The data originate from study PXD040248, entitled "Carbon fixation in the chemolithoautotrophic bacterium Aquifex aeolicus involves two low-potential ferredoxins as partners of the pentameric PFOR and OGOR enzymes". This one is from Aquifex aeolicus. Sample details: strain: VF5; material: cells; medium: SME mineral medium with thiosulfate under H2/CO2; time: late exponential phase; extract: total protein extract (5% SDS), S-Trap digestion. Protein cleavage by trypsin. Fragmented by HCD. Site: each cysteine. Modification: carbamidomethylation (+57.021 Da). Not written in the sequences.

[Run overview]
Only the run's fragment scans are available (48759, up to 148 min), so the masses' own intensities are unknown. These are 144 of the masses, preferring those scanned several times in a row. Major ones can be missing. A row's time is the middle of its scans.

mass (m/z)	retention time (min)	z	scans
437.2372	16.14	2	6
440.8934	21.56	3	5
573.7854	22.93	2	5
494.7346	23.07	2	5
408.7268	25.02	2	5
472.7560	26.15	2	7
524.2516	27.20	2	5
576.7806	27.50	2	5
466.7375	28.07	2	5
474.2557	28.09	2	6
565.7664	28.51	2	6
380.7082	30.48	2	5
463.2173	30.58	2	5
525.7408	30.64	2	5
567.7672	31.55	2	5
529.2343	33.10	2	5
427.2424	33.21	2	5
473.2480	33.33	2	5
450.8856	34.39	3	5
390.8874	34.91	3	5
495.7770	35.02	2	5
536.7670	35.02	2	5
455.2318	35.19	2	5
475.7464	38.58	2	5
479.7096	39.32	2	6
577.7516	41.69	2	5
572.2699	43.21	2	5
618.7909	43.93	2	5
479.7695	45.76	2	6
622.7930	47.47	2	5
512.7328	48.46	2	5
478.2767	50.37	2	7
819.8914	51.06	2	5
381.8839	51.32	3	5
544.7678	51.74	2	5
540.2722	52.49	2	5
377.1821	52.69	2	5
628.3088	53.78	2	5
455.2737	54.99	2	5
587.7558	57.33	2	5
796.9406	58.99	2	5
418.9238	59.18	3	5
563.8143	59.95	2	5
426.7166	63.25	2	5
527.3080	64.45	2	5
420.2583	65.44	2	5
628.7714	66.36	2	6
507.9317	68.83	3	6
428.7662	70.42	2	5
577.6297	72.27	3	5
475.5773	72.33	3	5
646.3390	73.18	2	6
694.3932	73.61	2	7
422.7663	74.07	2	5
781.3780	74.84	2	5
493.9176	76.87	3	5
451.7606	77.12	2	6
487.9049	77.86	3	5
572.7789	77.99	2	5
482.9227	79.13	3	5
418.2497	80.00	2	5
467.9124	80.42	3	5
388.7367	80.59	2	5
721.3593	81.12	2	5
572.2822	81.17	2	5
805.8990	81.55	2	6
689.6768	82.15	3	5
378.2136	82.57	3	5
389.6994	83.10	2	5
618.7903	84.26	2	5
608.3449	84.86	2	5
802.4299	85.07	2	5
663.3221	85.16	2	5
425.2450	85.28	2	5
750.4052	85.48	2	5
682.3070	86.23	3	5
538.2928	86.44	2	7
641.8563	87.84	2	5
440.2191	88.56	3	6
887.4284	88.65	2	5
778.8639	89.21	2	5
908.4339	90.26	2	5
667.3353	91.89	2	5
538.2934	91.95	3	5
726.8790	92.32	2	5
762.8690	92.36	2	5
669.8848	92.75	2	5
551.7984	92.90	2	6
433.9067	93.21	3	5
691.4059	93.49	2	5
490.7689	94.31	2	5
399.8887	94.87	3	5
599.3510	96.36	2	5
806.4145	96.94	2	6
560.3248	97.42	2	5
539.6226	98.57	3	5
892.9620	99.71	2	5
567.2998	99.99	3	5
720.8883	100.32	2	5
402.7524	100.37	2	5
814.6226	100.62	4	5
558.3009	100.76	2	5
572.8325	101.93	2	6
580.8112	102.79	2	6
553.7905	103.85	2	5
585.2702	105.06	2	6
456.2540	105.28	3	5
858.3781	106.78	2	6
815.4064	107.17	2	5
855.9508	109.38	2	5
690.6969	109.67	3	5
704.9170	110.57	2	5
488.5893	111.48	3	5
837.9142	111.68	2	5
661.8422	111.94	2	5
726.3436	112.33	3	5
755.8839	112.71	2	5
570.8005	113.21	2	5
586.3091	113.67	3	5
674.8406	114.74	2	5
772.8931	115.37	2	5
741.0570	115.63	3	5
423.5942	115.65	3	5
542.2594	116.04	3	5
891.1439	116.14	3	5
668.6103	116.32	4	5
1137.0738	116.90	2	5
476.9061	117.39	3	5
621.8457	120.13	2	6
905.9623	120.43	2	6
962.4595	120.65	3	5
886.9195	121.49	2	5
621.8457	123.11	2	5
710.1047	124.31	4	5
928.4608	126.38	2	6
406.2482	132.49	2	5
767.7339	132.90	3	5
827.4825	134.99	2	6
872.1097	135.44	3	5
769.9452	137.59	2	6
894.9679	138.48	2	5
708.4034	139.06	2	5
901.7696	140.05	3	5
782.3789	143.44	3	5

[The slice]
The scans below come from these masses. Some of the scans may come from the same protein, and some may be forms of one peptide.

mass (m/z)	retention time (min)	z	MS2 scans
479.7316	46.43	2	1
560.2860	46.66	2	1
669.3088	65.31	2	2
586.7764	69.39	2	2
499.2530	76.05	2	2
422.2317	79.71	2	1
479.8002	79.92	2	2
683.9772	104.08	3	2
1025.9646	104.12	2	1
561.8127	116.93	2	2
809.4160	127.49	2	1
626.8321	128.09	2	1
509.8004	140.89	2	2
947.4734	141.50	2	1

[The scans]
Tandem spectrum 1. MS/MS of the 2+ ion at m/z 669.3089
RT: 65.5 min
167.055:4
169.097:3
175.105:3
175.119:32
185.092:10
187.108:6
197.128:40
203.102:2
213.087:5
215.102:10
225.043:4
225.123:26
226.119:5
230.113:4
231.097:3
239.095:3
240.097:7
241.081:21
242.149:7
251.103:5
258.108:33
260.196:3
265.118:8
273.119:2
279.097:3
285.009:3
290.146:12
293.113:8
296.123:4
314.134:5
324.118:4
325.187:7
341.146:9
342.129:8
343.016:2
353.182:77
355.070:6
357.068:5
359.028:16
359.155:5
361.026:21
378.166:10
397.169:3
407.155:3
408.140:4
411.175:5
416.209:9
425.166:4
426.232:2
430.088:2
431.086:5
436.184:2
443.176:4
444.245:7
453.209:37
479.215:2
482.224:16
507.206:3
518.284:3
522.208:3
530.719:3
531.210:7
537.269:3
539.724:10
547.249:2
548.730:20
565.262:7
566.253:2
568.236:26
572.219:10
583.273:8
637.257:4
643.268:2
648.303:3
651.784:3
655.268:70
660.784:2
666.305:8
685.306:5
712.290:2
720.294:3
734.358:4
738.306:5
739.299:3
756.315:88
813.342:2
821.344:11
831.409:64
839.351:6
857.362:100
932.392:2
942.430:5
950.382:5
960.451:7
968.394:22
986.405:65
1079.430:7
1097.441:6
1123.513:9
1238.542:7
Proposed sequence: VDYEPSEEEIK
P(correct): 90%
Protein: PpiC domain-containing protein (aq_592, O66854)
Fragment ions: 260.20 (y2) | 518.28 (y4) | 734.36 (y6) | 831.41 (y7) | 416.21 (y7^2+) | 960.45 (y8) | 1123.51 (y9) | 1238.54 (y10) | 215.10 (b2) | 378.17 (b3) | 507.21 (b4) | 187.11 (a2) | 479.22 (a4)

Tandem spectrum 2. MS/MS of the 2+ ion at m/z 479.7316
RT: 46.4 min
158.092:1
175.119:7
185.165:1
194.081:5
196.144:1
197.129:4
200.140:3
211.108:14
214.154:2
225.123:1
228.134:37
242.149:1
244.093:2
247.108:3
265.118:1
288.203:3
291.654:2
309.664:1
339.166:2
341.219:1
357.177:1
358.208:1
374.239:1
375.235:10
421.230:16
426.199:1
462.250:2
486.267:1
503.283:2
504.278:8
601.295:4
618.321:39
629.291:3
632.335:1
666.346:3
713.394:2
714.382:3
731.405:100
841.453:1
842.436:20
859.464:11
Proposed sequence: EYYENLK
P(correct): 45%
Protein: PpiC domain-containing protein (aq_592, O66854), if the peptide is right
Fragment ions: 374.24 (y3) | 503.28 (y4) | 666.35 (y5) | 265.12 (a2)
Further peaks fit a co-eluting peptide: VQINESIR, charge 2, m/z 479.77; its peaks: 175.12 (y1) | 228.13 (b2) | 288.20 (y2) | 341.22 (b3) | 375.24 (y3) | 504.28 (y4) | 618.32 (y5) | 731.41 (y6) | 859.46 (y7)

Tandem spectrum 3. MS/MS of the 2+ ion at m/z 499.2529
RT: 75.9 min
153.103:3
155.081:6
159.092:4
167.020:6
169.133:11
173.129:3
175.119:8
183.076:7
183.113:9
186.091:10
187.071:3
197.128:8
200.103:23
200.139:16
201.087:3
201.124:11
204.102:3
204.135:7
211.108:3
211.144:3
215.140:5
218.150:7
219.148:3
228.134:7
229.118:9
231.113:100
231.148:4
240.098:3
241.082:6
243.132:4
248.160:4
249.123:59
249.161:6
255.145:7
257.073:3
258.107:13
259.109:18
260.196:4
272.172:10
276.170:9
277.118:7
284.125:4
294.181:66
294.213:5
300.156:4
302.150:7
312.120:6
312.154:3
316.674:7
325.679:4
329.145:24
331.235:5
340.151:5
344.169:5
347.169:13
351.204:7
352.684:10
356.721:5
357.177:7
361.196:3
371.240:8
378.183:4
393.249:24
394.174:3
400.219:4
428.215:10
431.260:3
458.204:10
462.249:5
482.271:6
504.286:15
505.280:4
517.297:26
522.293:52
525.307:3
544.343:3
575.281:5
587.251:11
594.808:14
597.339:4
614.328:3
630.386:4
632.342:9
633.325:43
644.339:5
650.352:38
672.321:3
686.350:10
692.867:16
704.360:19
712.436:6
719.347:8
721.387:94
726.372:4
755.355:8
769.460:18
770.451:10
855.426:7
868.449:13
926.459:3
Proposed sequence: EFAQEVFK
P(correct): 99%
Protein: PpiC domain-containing protein (aq_592, O66854)
Fragment ions: 294.18 (y2) | 393.25 (y3) | 522.29 (y4) | 650.35 (y5) | 325.68 (y5^2+) | 721.39 (y6) | 361.20 (y6^2+) | 868.45 (y7) | 277.12 (b2) | 276.17 (y2-18) | 504.29 (y4-18) | 632.34 (y5-18) | 633.33 (y5-17) | 316.67 (y5-18^2+) | 704.36 (y6-17) | 352.68 (y6-17^2+) | 259.11 (b2-18) | 458.20 (b4-18) | 587.25 (b5-18) | 249.12 (a2) | 200.10 (int AQ) | 201.12 (int EV-28) | 211.11 (int EV-18) | 229.12 (int EV) | 240.10 (int QE-18) | 258.11 (int QE) | 329.15 (int AQE) | 347.17 (int FAQ) | 357.18 (int QEV) | 428.22 (int AQEV)

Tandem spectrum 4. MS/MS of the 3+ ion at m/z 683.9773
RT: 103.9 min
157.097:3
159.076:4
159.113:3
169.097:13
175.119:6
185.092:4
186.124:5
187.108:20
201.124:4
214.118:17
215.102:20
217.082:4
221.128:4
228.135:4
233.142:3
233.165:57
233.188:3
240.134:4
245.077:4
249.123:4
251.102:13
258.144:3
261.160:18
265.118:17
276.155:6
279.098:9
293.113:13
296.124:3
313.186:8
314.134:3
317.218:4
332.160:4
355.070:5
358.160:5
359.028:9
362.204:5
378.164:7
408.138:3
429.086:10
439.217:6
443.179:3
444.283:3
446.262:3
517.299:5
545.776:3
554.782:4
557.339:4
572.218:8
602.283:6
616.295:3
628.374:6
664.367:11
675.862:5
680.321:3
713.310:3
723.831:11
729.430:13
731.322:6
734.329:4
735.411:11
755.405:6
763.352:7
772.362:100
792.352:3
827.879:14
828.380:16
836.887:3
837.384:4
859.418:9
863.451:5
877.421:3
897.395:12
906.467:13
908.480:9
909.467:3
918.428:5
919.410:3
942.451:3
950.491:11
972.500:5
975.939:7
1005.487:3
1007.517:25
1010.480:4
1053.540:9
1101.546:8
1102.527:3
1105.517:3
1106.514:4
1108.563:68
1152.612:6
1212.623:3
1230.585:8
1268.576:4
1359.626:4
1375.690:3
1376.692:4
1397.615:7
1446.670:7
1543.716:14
Against scan 1, the neutral mass is about 712.31 Da heavier. The peaks in common include scan 1's b2 and b3. Shifted by that mass, divided by the ion's charge: that scan's y2 to 972.50 (y7 here), y4 to 1230.59 (y9 here), y6 to 1446.67 (y11 here), y7 to 1543.72 (y12 here), y7^2+ to 772.36 (y12^2+ here).
Proposed sequence: VDYEPSEEEIKEYYEK
P(correct): 99%
Protein: PpiC domain-containing protein (aq_592, O66854)
Fragment ions: 276.16 (y2) | 439.22 (y3) | 602.28 (y4) | 731.32 (y5) | 859.42 (y6) | 972.50 (y7) | 1101.55 (y8) | 1230.59 (y9) | 1359.63 (y10) | 680.32 (y10^2+) | 1446.67 (y11) | 723.83 (y11^2+) | 1543.72 (y12) | 772.36 (y12^2+) | 836.89 (y13^2+) | 918.43 (y14^2+) | 975.94 (y15^2+) | 215.10 (b2) | 378.16 (b3) | 258.14 (y2-18) | 713.31 (y5-18) | 763.35 (y12-18^2+) | 827.88 (y13-18^2+) | 828.38 (y13-17^2+) | 187.11 (a2) | 296.12 (int EPS-18) | 314.13 (int EPS) | 408.14 (int DYE) | 443.18 (int EPSE) | 572.22 (int PSEEE) | 837.38 (y13^2+ 13C)
Further peaks fit a co-eluting peptide: FITGSQAFAEAVK, charge 2, m/z 684.86; its peaks: 261.16 (b2) | 317.22 (y3) | 362.20 (b3) | 446.26 (y4) | 517.30 (y5) | 664.37 (y6) | 950.49 (y9) | 1007.52 (y10) | 1108.56 (y11)

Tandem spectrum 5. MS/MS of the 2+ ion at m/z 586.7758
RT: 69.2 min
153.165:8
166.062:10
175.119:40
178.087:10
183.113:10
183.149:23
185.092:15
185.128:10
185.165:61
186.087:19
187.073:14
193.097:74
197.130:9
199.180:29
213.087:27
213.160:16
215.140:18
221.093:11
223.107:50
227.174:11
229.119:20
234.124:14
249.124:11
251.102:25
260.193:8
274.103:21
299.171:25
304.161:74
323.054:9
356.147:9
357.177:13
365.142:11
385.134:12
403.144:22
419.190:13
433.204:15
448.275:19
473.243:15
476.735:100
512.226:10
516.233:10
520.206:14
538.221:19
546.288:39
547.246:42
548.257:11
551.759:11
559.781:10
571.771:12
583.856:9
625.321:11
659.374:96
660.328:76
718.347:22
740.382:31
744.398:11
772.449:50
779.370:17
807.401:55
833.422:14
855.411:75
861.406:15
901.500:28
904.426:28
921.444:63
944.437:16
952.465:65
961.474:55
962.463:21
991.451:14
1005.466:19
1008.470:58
Proposed sequence: YSNFLQDER picked at isotope +1
P(correct): 99%
Protein: PpiC domain-containing protein (aq_592, O66854)
Fragment ions: 175.12 (y1) | 304.16 (y2) | 419.19 (y3) | 547.25 (y4) | 660.33 (y5) | 807.40 (y6) | 921.44 (y7) | 1008.47 (y8) | 251.10 (b2) | 365.14 (b3) | 904.43 (y7-17) | 991.45 (y8-17) | 223.11 (a2) | 357.18 (int LQD)

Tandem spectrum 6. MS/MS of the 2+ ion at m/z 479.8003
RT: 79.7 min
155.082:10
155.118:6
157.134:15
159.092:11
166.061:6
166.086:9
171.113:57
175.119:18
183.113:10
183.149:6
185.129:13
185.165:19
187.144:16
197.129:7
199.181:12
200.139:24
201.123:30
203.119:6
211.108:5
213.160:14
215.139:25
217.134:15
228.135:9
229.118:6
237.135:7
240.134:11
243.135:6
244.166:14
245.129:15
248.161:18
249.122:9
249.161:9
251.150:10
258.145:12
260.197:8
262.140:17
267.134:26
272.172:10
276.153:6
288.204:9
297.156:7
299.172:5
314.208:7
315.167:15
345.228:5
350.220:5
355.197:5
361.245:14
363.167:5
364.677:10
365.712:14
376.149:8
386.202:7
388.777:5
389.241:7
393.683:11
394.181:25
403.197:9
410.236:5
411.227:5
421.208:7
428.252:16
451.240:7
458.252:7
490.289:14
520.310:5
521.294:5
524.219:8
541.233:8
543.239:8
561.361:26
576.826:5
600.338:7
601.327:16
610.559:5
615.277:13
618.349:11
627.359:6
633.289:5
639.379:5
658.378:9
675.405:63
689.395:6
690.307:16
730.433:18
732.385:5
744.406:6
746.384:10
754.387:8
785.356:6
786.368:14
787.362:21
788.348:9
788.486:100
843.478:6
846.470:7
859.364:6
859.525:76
Proposed sequence: VALNSLITK
P(correct): 99%
Protein: PpiC domain-containing protein (aq_592, O66854)
Fragment ions: 248.16 (y2) | 361.25 (y3) | 561.36 (y5) | 675.41 (y6) | 788.49 (y7) | 859.53 (y8) | 171.11 (b2) | 658.38 (y6-17) | 297.16 (int LNS-18) | 299.17 (int ALN) | 314.21 (int SLI) | 315.17 (int LNS) | 386.20 (int ALNS) | 428.25 (int LNSL)
Further peaks fit a co-eluting peptide: EKYPDLAQTLEK, charge 3, m/z 478.92; its peaks: 258.15 (b2) | 276.15 (y2) | 389.24 (y3) | 421.21 (b3) | 490.29 (y4) | 618.35 (y5) | 633.29 (b5)

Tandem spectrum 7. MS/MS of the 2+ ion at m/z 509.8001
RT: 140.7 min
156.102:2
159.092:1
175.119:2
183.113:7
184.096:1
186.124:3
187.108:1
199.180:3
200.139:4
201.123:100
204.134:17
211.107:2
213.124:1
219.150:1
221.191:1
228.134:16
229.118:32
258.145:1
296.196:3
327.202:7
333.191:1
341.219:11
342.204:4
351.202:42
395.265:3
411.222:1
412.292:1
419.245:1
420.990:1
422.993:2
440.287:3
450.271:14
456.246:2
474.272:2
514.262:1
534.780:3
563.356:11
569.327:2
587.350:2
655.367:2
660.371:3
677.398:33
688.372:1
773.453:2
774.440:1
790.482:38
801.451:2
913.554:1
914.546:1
Proposed sequence: DLLNLVFGK
P(correct): 99%
Protein: PpiC domain-containing protein (aq_592, O66854)
Fragment ions: 204.13 (y2) | 351.20 (y3) | 450.27 (y4) | 563.36 (y5) | 677.40 (y6) | 790.48 (y7) | 229.12 (b2) | 342.20 (b3) | 456.25 (b4) | 569.33 (b5) | 186.12 (y2-18) | 187.11 (y2-17) | 333.19 (y3-18) | 660.37 (y6-17) | 773.45 (y7-17) | 211.11 (b2-18) | 201.12 (a2) | 200.14 (int LN-28) | 228.13 (int LN) | 327.20 (int NLV) | 341.22 (int LLN) | 440.29 (int LNLV) | 474.27 (int NLVF)

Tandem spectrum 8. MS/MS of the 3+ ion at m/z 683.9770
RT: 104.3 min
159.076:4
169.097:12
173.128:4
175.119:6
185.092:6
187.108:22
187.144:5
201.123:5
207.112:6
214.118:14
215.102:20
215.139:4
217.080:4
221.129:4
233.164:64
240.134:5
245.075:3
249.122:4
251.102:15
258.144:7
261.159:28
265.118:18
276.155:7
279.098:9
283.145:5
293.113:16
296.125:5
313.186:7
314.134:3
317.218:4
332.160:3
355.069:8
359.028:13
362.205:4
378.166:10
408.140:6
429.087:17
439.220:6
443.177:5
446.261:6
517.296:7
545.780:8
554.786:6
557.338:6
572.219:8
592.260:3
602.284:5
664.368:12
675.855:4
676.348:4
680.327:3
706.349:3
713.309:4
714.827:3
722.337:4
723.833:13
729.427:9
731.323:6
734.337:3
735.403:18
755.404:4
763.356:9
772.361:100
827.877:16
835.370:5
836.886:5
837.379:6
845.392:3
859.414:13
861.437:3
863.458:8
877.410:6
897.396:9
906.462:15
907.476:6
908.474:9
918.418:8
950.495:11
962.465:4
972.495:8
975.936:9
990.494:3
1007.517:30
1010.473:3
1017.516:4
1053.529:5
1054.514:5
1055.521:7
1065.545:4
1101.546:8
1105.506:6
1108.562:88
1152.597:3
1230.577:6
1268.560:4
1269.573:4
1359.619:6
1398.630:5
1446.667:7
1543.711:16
The same precursor as scan 4 and at about the same time. Shared peaks include scan 4's y10^2+, y11, y11^2+, y12, y12^2+, y13^2+, y14^2+ and y15^2+.
Proposed sequence: VDYEPSEEEIKEYYEK
P(correct): 99%
Protein: PpiC domain-containing protein (aq_592, O66854)
Fragment ions: 276.16 (y2) | 439.22 (y3) | 602.28 (y4) | 731.32 (y5) | 859.41 (y6) | 972.50 (y7) | 1101.55 (y8) | 1230.58 (y9) | 1359.62 (y10) | 680.33 (y10^2+) | 1446.67 (y11) | 723.83 (y11^2+) | 1543.71 (y12) | 772.36 (y12^2+) | 836.89 (y13^2+) | 918.42 (y14^2+) | 975.94 (y15^2+) | 215.10 (b2) | 378.17 (b3) | 258.14 (y2-18) | 713.31 (y5-18) | 714.83 (y11-18^2+) | 763.36 (y12-18^2+) | 827.88 (y13-18^2+) | 187.11 (a2) | 296.13 (int EPS-18) | 314.13 (int EPS) | 408.14 (int DYE) | 443.18 (int EPSE) | 572.22 (int PSEEE)
Further peaks fit a co-eluting peptide: FITGSQAFAEAVK, charge 2, m/z 684.86; its peaks: 261.16 (b2) | 317.22 (y3) | 362.21 (b3) | 446.26 (y4) | 517.30 (y5) | 664.37 (y6) | 735.40 (y7) | 863.46 (y8) | 950.50 (y9) | 1007.52 (y10) | 1108.56 (y11)

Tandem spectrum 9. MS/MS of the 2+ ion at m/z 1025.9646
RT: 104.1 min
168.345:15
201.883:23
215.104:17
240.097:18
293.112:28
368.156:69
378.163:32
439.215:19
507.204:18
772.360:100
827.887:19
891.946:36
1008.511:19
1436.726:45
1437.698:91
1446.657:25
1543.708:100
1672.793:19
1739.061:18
Proposed sequence: VDYEPSEEEIKEYYEK picked at isotope +1
P(correct): 90%
Protein: PpiC domain-containing protein (aq_592, O66854)
Fragment ions: 439.22 (y3) | 1446.66 (y11) | 1543.71 (y12) | 772.36 (y12^2+) | 215.10 (b2) | 378.16 (b3) | 507.20 (b4) | 293.11 (int YE)

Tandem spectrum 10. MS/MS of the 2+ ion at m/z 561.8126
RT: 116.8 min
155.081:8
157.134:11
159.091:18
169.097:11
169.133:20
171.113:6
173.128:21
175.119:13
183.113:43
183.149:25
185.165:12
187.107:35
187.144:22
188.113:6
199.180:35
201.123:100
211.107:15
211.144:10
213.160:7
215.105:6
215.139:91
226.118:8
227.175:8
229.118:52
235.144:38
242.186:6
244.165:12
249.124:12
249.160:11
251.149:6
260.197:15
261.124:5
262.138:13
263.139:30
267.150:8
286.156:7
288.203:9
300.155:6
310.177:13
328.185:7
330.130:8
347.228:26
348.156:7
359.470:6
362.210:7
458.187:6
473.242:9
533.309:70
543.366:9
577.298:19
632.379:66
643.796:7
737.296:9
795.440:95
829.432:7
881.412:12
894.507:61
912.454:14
Proposed sequence: EVVYVWSLK
P(correct): 99%
Protein: PpiC domain-containing protein (aq_592, O66854)
Fragment ions: 260.20 (y2) | 347.23 (y3) | 533.31 (y4) | 632.38 (y5) | 795.44 (y6) | 894.51 (y7) | 229.12 (b2) | 328.19 (b3) | 242.19 (y2-18) | 211.11 (b2-18) | 310.18 (b3-18) | 473.24 (b4-18) | 201.12 (a2) | 235.14 (int VY-28) | 263.14 (int VY) | 286.16 (int VW) | 362.21 (int VVY) | 159.09 (imm W)

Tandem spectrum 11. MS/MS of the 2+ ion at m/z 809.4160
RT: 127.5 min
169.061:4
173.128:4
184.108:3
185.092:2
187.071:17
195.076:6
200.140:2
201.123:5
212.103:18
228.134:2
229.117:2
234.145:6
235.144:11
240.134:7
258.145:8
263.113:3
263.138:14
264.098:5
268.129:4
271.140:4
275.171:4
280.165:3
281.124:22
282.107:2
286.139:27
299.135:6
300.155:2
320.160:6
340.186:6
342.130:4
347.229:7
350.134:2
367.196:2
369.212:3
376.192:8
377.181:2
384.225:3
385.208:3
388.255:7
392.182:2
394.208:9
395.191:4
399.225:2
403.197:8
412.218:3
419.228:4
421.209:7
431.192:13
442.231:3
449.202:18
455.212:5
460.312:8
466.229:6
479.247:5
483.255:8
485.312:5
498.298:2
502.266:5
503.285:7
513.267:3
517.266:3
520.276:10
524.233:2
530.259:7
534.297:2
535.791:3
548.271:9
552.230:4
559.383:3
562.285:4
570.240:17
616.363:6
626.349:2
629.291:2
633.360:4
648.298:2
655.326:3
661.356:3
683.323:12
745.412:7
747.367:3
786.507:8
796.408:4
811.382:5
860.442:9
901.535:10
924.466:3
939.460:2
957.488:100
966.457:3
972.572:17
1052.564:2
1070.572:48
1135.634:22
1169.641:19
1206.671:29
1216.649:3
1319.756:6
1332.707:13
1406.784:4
Proposed sequence: EGVYVLPDELDIQK
P(correct): 90%
Protein: PpiC domain-containing protein (aq_592, O66854)
Fragment ions: 275.17 (y2) | 388.26 (y3) | 503.29 (y4) | 616.36 (y5) | 745.41 (y6) | 860.44 (y7) | 957.49 (y8) | 479.25 (y8^2+) | 1070.57 (y9) | 535.79 (y9^2+) | 1169.64 (y10) | 1332.71 (y11) | 187.07 (b2) | 286.14 (b3) | 449.20 (b4) | 548.27 (b5) | 661.36 (b6) | 1052.56 (y9-18) | 169.06 (b2-18) | 268.13 (b3-18) | 431.19 (b4-18) | 530.26 (b5-18) | 258.15 (a3) | 421.21 (a4) | 520.28 (a5) | 633.36 (a6) | 201.12 (int LD-28) | 229.12 (int LD) | 235.14 (int VY-28) | 263.14 (int VY) | 320.16 (int GVY) | 342.13 (int PDE) | 419.23 (int GVYV) | 455.21 (int LPDE) | 570.24 (int PDELD) | 683.32 (int PDELDI)

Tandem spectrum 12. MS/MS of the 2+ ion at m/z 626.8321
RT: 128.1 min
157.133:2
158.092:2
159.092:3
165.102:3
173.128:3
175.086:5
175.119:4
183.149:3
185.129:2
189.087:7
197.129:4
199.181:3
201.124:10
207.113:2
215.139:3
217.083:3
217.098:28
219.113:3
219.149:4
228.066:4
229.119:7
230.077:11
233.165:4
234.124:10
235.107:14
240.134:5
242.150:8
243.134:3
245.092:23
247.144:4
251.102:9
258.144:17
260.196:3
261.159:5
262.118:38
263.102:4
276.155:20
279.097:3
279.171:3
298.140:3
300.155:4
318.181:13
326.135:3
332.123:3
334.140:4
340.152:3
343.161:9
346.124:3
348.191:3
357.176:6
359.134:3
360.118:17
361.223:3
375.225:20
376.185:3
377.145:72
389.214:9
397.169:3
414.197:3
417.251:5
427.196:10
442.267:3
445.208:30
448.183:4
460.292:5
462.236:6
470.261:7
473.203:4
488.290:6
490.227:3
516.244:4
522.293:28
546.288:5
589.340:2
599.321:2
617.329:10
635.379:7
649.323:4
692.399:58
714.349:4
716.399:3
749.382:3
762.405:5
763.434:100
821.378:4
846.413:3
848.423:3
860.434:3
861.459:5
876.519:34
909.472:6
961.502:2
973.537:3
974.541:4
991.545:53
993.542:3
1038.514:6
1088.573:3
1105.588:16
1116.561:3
Proposed sequence: FNDLAGLFVEK
P(correct): 99%
Protein: PpiC domain-containing protein (aq_592, O66854)
Fragment ions: 276.16 (y2) | 375.23 (y3) | 522.29 (y4) | 635.38 (y5) | 692.40 (y6) | 763.43 (y7) | 876.52 (y8) | 991.55 (y9) | 1105.59 (y10) | 262.12 (b2) | 377.15 (b3) | 490.23 (b4) | 258.14 (y2-18) | 973.54 (y9-18) | 245.09 (b2-17) | 359.13 (b3-18) | 360.12 (b3-17) | 473.20 (b4-17) | 714.35 (b7-17) | 860.43 (b8-18) | 234.12 (a2) | 462.24 (a4) | 157.13 (int LA-28) | 185.13 (int LA) | 201.12 (int DL-28) | 219.15 (int FV-28) | 229.12 (int DL) | 230.08 (int ND) | 233.17 (int LF-28) | 242.15 (int LAG) | 247.14 (int FV) | 261.16 (int LF) | 300.16 (int DLA) | 318.18 (int GLF) | 343.16 (int NDL) | 357.18 (int DLAG) | 376.19 (int FVE) | 414.20 (int NDLA) | 417.25 (int GLFV)
Further peaks fit a co-eluting peptide: SEEFIEELMK, charge 2, m/z 627.80; its peaks: 217.08 (b2) | 346.12 (b3) | 649.32 (y5) | 762.41 (y6) | 909.47 (y7) | 1038.51 (y8)

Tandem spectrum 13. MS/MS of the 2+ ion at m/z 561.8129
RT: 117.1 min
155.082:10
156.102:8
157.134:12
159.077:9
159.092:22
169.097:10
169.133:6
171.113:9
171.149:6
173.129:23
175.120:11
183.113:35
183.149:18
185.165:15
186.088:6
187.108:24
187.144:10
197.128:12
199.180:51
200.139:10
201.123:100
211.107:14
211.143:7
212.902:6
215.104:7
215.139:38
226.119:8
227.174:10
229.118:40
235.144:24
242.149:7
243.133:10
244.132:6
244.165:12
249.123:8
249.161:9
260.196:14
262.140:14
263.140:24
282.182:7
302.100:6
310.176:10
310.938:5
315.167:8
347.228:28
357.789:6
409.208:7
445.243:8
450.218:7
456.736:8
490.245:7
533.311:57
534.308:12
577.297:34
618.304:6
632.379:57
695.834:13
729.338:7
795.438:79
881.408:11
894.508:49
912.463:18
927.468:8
Same precursor as scan 10 and at about the same time. Recurring here: that scan's b2, y2, y3, y4, y5, y6 and y7.
Proposed sequence: EVVYVWSLK
P(correct): 99%
Protein: PpiC domain-containing protein (aq_592, O66854)
Fragment ions: 260.20 (y2) | 347.23 (y3) | 533.31 (y4) | 632.38 (y5) | 795.44 (y6) | 894.51 (y7) | 229.12 (b2) | 211.11 (b2-18) | 310.18 (b3-18) | 201.12 (a2) | 235.14 (int VY-28) | 263.14 (int VY) | 159.09 (imm W)

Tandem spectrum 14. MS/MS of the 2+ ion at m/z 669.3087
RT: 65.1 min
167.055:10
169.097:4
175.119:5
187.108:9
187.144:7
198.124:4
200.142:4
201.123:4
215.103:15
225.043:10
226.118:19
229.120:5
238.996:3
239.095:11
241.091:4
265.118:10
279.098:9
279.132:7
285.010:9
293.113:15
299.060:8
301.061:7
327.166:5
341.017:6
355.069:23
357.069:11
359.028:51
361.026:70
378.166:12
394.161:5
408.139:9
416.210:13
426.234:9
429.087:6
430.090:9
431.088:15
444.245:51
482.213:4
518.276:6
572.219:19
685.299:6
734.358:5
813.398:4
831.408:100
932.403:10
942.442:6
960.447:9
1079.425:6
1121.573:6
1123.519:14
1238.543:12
Same precursor as scan 1 and at about the same time. Shared peaks include that scan's b3, y4, y6, y7, y7^2+, y8, y9 and y10.
Proposed sequence: VDYEPSEEEIK
P(correct): 99%
Protein: PpiC domain-containing protein (aq_592, O66854)
Fragment ions: 518.28 (y4) | 734.36 (y6) | 831.41 (y7) | 416.21 (y7^2+) | 960.45 (y8) | 1123.52 (y9) | 1238.54 (y10) | 215.10 (b2) | 378.17 (b3) | 813.40 (y7-18) | 942.44 (y8-18) | 187.11 (a2) | 408.14 (int DYE) | 572.22 (int PSEEE)

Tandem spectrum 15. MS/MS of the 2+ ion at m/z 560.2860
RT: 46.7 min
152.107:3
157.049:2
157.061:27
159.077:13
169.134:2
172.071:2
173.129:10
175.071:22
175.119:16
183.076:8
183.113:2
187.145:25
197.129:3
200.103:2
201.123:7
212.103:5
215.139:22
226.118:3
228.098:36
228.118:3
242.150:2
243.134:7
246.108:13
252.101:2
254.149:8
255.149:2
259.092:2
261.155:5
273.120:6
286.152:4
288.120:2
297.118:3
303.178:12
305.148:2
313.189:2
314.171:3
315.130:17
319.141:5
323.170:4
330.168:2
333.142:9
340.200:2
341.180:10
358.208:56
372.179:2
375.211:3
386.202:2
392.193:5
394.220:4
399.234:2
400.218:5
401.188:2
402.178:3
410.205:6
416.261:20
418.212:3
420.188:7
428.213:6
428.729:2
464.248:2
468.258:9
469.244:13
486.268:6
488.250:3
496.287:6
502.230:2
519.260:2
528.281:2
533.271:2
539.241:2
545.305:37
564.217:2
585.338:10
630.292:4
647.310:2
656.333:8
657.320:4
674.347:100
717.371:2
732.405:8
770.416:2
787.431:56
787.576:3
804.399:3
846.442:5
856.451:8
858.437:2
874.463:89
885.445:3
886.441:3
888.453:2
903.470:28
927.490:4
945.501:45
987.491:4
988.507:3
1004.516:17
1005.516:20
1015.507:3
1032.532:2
Proposed sequence: SSASLEEIQR
P(correct): 99%
Protein: PpiC domain-containing protein (aq_592, O66854)
Fragment ions: 175.12 (y1) | 303.18 (y2) | 416.26 (y3) | 545.31 (y4) | 674.35 (y5) | 787.43 (y6) | 394.22 (y6^2+) | 874.46 (y7) | 945.50 (y8) | 1032.53 (y9) | 175.07 (b2) | 246.11 (b3) | 333.14 (b4) | 286.15 (y2-17) | 399.23 (y3-17) | 528.28 (y4-17) | 656.33 (y5-18) | 657.32 (y5-17) | 856.45 (y7-18) | 428.73 (y7-18^2+) | 927.49 (y8-18) | 464.25 (y8-18^2+) | 1015.51 (y9-17) | 157.06 (b2-18) | 228.10 (b3-18) | 315.13 (b4-18) | 428.21 (b5-18) | 305.15 (a4) | 159.08 (int SA) | 173.13 (int SL-28) | 183.11 (int SL-18) | 201.12 (int SL) | 215.14 (int LE-28) | 242.15 (int IQ) | 243.13 (int LE) | 259.09 (int EE) | 330.17 (int SLE) | 372.18 (int LEE)

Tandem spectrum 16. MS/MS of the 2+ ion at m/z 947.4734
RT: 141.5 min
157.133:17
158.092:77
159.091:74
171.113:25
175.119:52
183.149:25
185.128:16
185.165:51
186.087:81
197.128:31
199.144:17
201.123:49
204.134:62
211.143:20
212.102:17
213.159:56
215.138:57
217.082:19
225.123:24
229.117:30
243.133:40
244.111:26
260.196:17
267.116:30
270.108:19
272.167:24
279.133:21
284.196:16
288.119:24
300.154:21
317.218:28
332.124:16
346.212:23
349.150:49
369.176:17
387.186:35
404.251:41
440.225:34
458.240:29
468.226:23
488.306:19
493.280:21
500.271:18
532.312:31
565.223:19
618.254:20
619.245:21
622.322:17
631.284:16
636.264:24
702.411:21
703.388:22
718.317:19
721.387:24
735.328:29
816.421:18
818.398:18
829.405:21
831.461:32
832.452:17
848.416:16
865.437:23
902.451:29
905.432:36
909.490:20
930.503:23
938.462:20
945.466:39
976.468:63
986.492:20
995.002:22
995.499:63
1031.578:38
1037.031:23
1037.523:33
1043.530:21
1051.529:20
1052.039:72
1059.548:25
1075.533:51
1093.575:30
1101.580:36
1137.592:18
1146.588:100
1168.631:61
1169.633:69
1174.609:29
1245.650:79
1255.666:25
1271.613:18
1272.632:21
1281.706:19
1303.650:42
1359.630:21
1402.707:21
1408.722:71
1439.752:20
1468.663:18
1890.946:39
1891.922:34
Proposed sequence: ELGWYVSDEEVVEVIK
P(correct): 99%
Protein: PpiC domain-containing protein (aq_592, O66854)
Fragment ions: 260.20 (y2) | 488.31 (y4) | 1059.55 (y9) | 1146.59 (y10) | 1245.65 (y11) | 1408.72 (y12) | 243.13 (b2) | 300.15 (b3) | 225.12 (b2-18) | 468.23 (b4-18) | 631.28 (b5-18) | 215.14 (a2) | 938.46 (prec-18^2+) | 159.09 (imm W)
Further peaks fit a co-eluting peptide: NAYDTAVLVSGDSDFIHTVEAVQSLGK, charge 3, m/z 946.14; its peaks: 186.09 (b2) | 204.13 (y2) | 317.22 (y3) | 349.15 (b3) | 404.25 (y4) | 565.22 (b5) | 636.26 (b6) | 702.41 (y7) | 735.33 (b7) | 848.42 (b8) | 1168.63 (y11) | 1281.71 (y12)

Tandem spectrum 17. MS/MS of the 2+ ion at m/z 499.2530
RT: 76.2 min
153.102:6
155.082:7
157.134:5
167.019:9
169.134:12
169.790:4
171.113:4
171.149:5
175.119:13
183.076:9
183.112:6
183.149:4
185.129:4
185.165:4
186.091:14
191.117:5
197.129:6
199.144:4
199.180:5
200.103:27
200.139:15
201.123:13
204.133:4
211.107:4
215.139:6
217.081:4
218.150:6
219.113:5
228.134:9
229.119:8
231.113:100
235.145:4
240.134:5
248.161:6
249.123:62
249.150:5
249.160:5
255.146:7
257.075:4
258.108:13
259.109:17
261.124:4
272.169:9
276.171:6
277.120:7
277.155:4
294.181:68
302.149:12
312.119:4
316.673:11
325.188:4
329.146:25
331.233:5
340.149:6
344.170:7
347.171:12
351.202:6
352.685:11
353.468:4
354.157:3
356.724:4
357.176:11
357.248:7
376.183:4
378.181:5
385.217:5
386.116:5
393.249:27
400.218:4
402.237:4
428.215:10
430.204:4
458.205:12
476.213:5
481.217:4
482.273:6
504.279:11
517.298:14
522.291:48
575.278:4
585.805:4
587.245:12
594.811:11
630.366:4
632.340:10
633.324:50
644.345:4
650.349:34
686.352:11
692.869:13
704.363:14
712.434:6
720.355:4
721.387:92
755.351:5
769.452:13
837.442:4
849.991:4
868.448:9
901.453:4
Same precursor as scan 3 and at about the same time. Shared peaks include that scan's b2, y2, y3, y4, y5, y6 and y7.
Proposed sequence: EFAQEVFK
P(correct): 99%
Protein: PpiC domain-containing protein (aq_592, O66854)
Fragment ions: 294.18 (y2) | 393.25 (y3) | 522.29 (y4) | 650.35 (y5) | 721.39 (y6) | 868.45 (y7) | 277.12 (b2) | 476.21 (b4) | 276.17 (y2-18) | 277.16 (y2-17) | 504.28 (y4-18) | 632.34 (y5-18) | 633.32 (y5-17) | 316.67 (y5-18^2+) | 704.36 (y6-17) | 352.69 (y6-17^2+) | 259.11 (b2-18) | 458.21 (b4-18) | 587.25 (b5-18) | 249.12 (a2) | 191.12 (int FA-28) | 200.10 (int AQ) | 201.12 (int EV-28) | 211.11 (int EV-18) | 219.11 (int FA) | 229.12 (int EV) | 258.11 (int QE) | 329.15 (int AQE) | 347.17 (int FAQ) | 357.18 (int QEV) | 376.18 (int EVF) | 428.22 (int AQEV)

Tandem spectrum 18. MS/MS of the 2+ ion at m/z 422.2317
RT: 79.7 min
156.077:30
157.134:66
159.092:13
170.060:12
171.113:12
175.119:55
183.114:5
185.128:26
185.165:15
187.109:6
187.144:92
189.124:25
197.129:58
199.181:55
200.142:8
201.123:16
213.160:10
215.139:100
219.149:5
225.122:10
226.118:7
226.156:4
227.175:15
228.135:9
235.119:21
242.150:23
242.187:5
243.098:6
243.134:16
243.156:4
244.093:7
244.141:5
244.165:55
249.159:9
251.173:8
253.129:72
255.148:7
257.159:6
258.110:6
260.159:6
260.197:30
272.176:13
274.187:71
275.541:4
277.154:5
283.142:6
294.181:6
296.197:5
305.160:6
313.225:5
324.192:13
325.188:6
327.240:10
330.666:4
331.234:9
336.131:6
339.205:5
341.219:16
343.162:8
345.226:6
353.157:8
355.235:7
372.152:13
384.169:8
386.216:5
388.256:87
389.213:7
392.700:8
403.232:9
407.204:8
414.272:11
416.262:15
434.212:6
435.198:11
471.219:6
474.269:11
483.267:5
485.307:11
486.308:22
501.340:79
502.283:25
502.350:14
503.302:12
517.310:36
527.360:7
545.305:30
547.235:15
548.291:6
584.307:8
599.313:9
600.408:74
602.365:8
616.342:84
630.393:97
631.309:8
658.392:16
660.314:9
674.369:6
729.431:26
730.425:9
Proposed sequence: VNEQLAGI
P(correct): 90%
Protein: PpiC domain-containing protein (aq_592, O66854)
Fragment ions: 189.12 (y2) | 260.16 (y3) | 343.16 (b3) | 471.22 (b4) | 584.31 (b5) | 171.11 (y2-18) | 242.15 (y3-18) | 355.24 (y4-18)
Further peaks fit a co-eluting peptide: EIVLGALK, charge 2, m/z 421.77; its peaks: 243.13 (b2) | 260.20 (y2) | 331.23 (y3) | 388.26 (y4) | 501.34 (y5) | 600.41 (y6)

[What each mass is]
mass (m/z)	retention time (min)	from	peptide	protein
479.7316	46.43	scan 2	EYYENLK (only a guess)	PpiC domain-containing protein (O66854), if the peptide is right
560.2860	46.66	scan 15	SSASLEEIQR	PpiC domain-containing protein (O66854)
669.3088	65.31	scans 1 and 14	VDYEPSEEEIK	PpiC domain-containing protein (O66854)
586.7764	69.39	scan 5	YSNFLQDER picked at isotope +1	PpiC domain-containing protein (O66854)
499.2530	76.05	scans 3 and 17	EFAQEVFK	PpiC domain-containing protein (O66854)
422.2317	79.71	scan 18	VNEQLAGI	PpiC domain-containing protein (O66854)
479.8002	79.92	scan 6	VALNSLITK	PpiC domain-containing protein (O66854)
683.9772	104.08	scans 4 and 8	VDYEPSEEEIKEYYEK	PpiC domain-containing protein (O66854)
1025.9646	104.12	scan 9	VDYEPSEEEIKEYYEK picked at isotope +1	PpiC domain-containing protein (O66854)
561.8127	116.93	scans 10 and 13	EVVYVWSLK	PpiC domain-containing protein (O66854)
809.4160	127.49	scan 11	EGVYVLPDELDIQK	PpiC domain-containing protein (O66854)
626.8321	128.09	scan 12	FNDLAGLFVEK	PpiC domain-containing protein (O66854)
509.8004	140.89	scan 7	DLLNLVFGK	PpiC domain-containing protein (O66854)
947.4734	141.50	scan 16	ELGWYVSDEEVVEVIK	PpiC domain-containing protein (O66854)

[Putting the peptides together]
- Scans 1, 3, 4, 5, 6, 7, 8, 9, 10, 11, 12, 13, 14, 15, 16, 17 and 18: 12 peptides of PpiC domain-containing protein (aq_592, O66854). These scans cover residues 63-71, 79-87, 96-111, 160-173, 194-209, 220-228, 320-327, 343-352, 360-368, 411-421 and 430-437 of its 437 residues. Scan 2 may belong here too.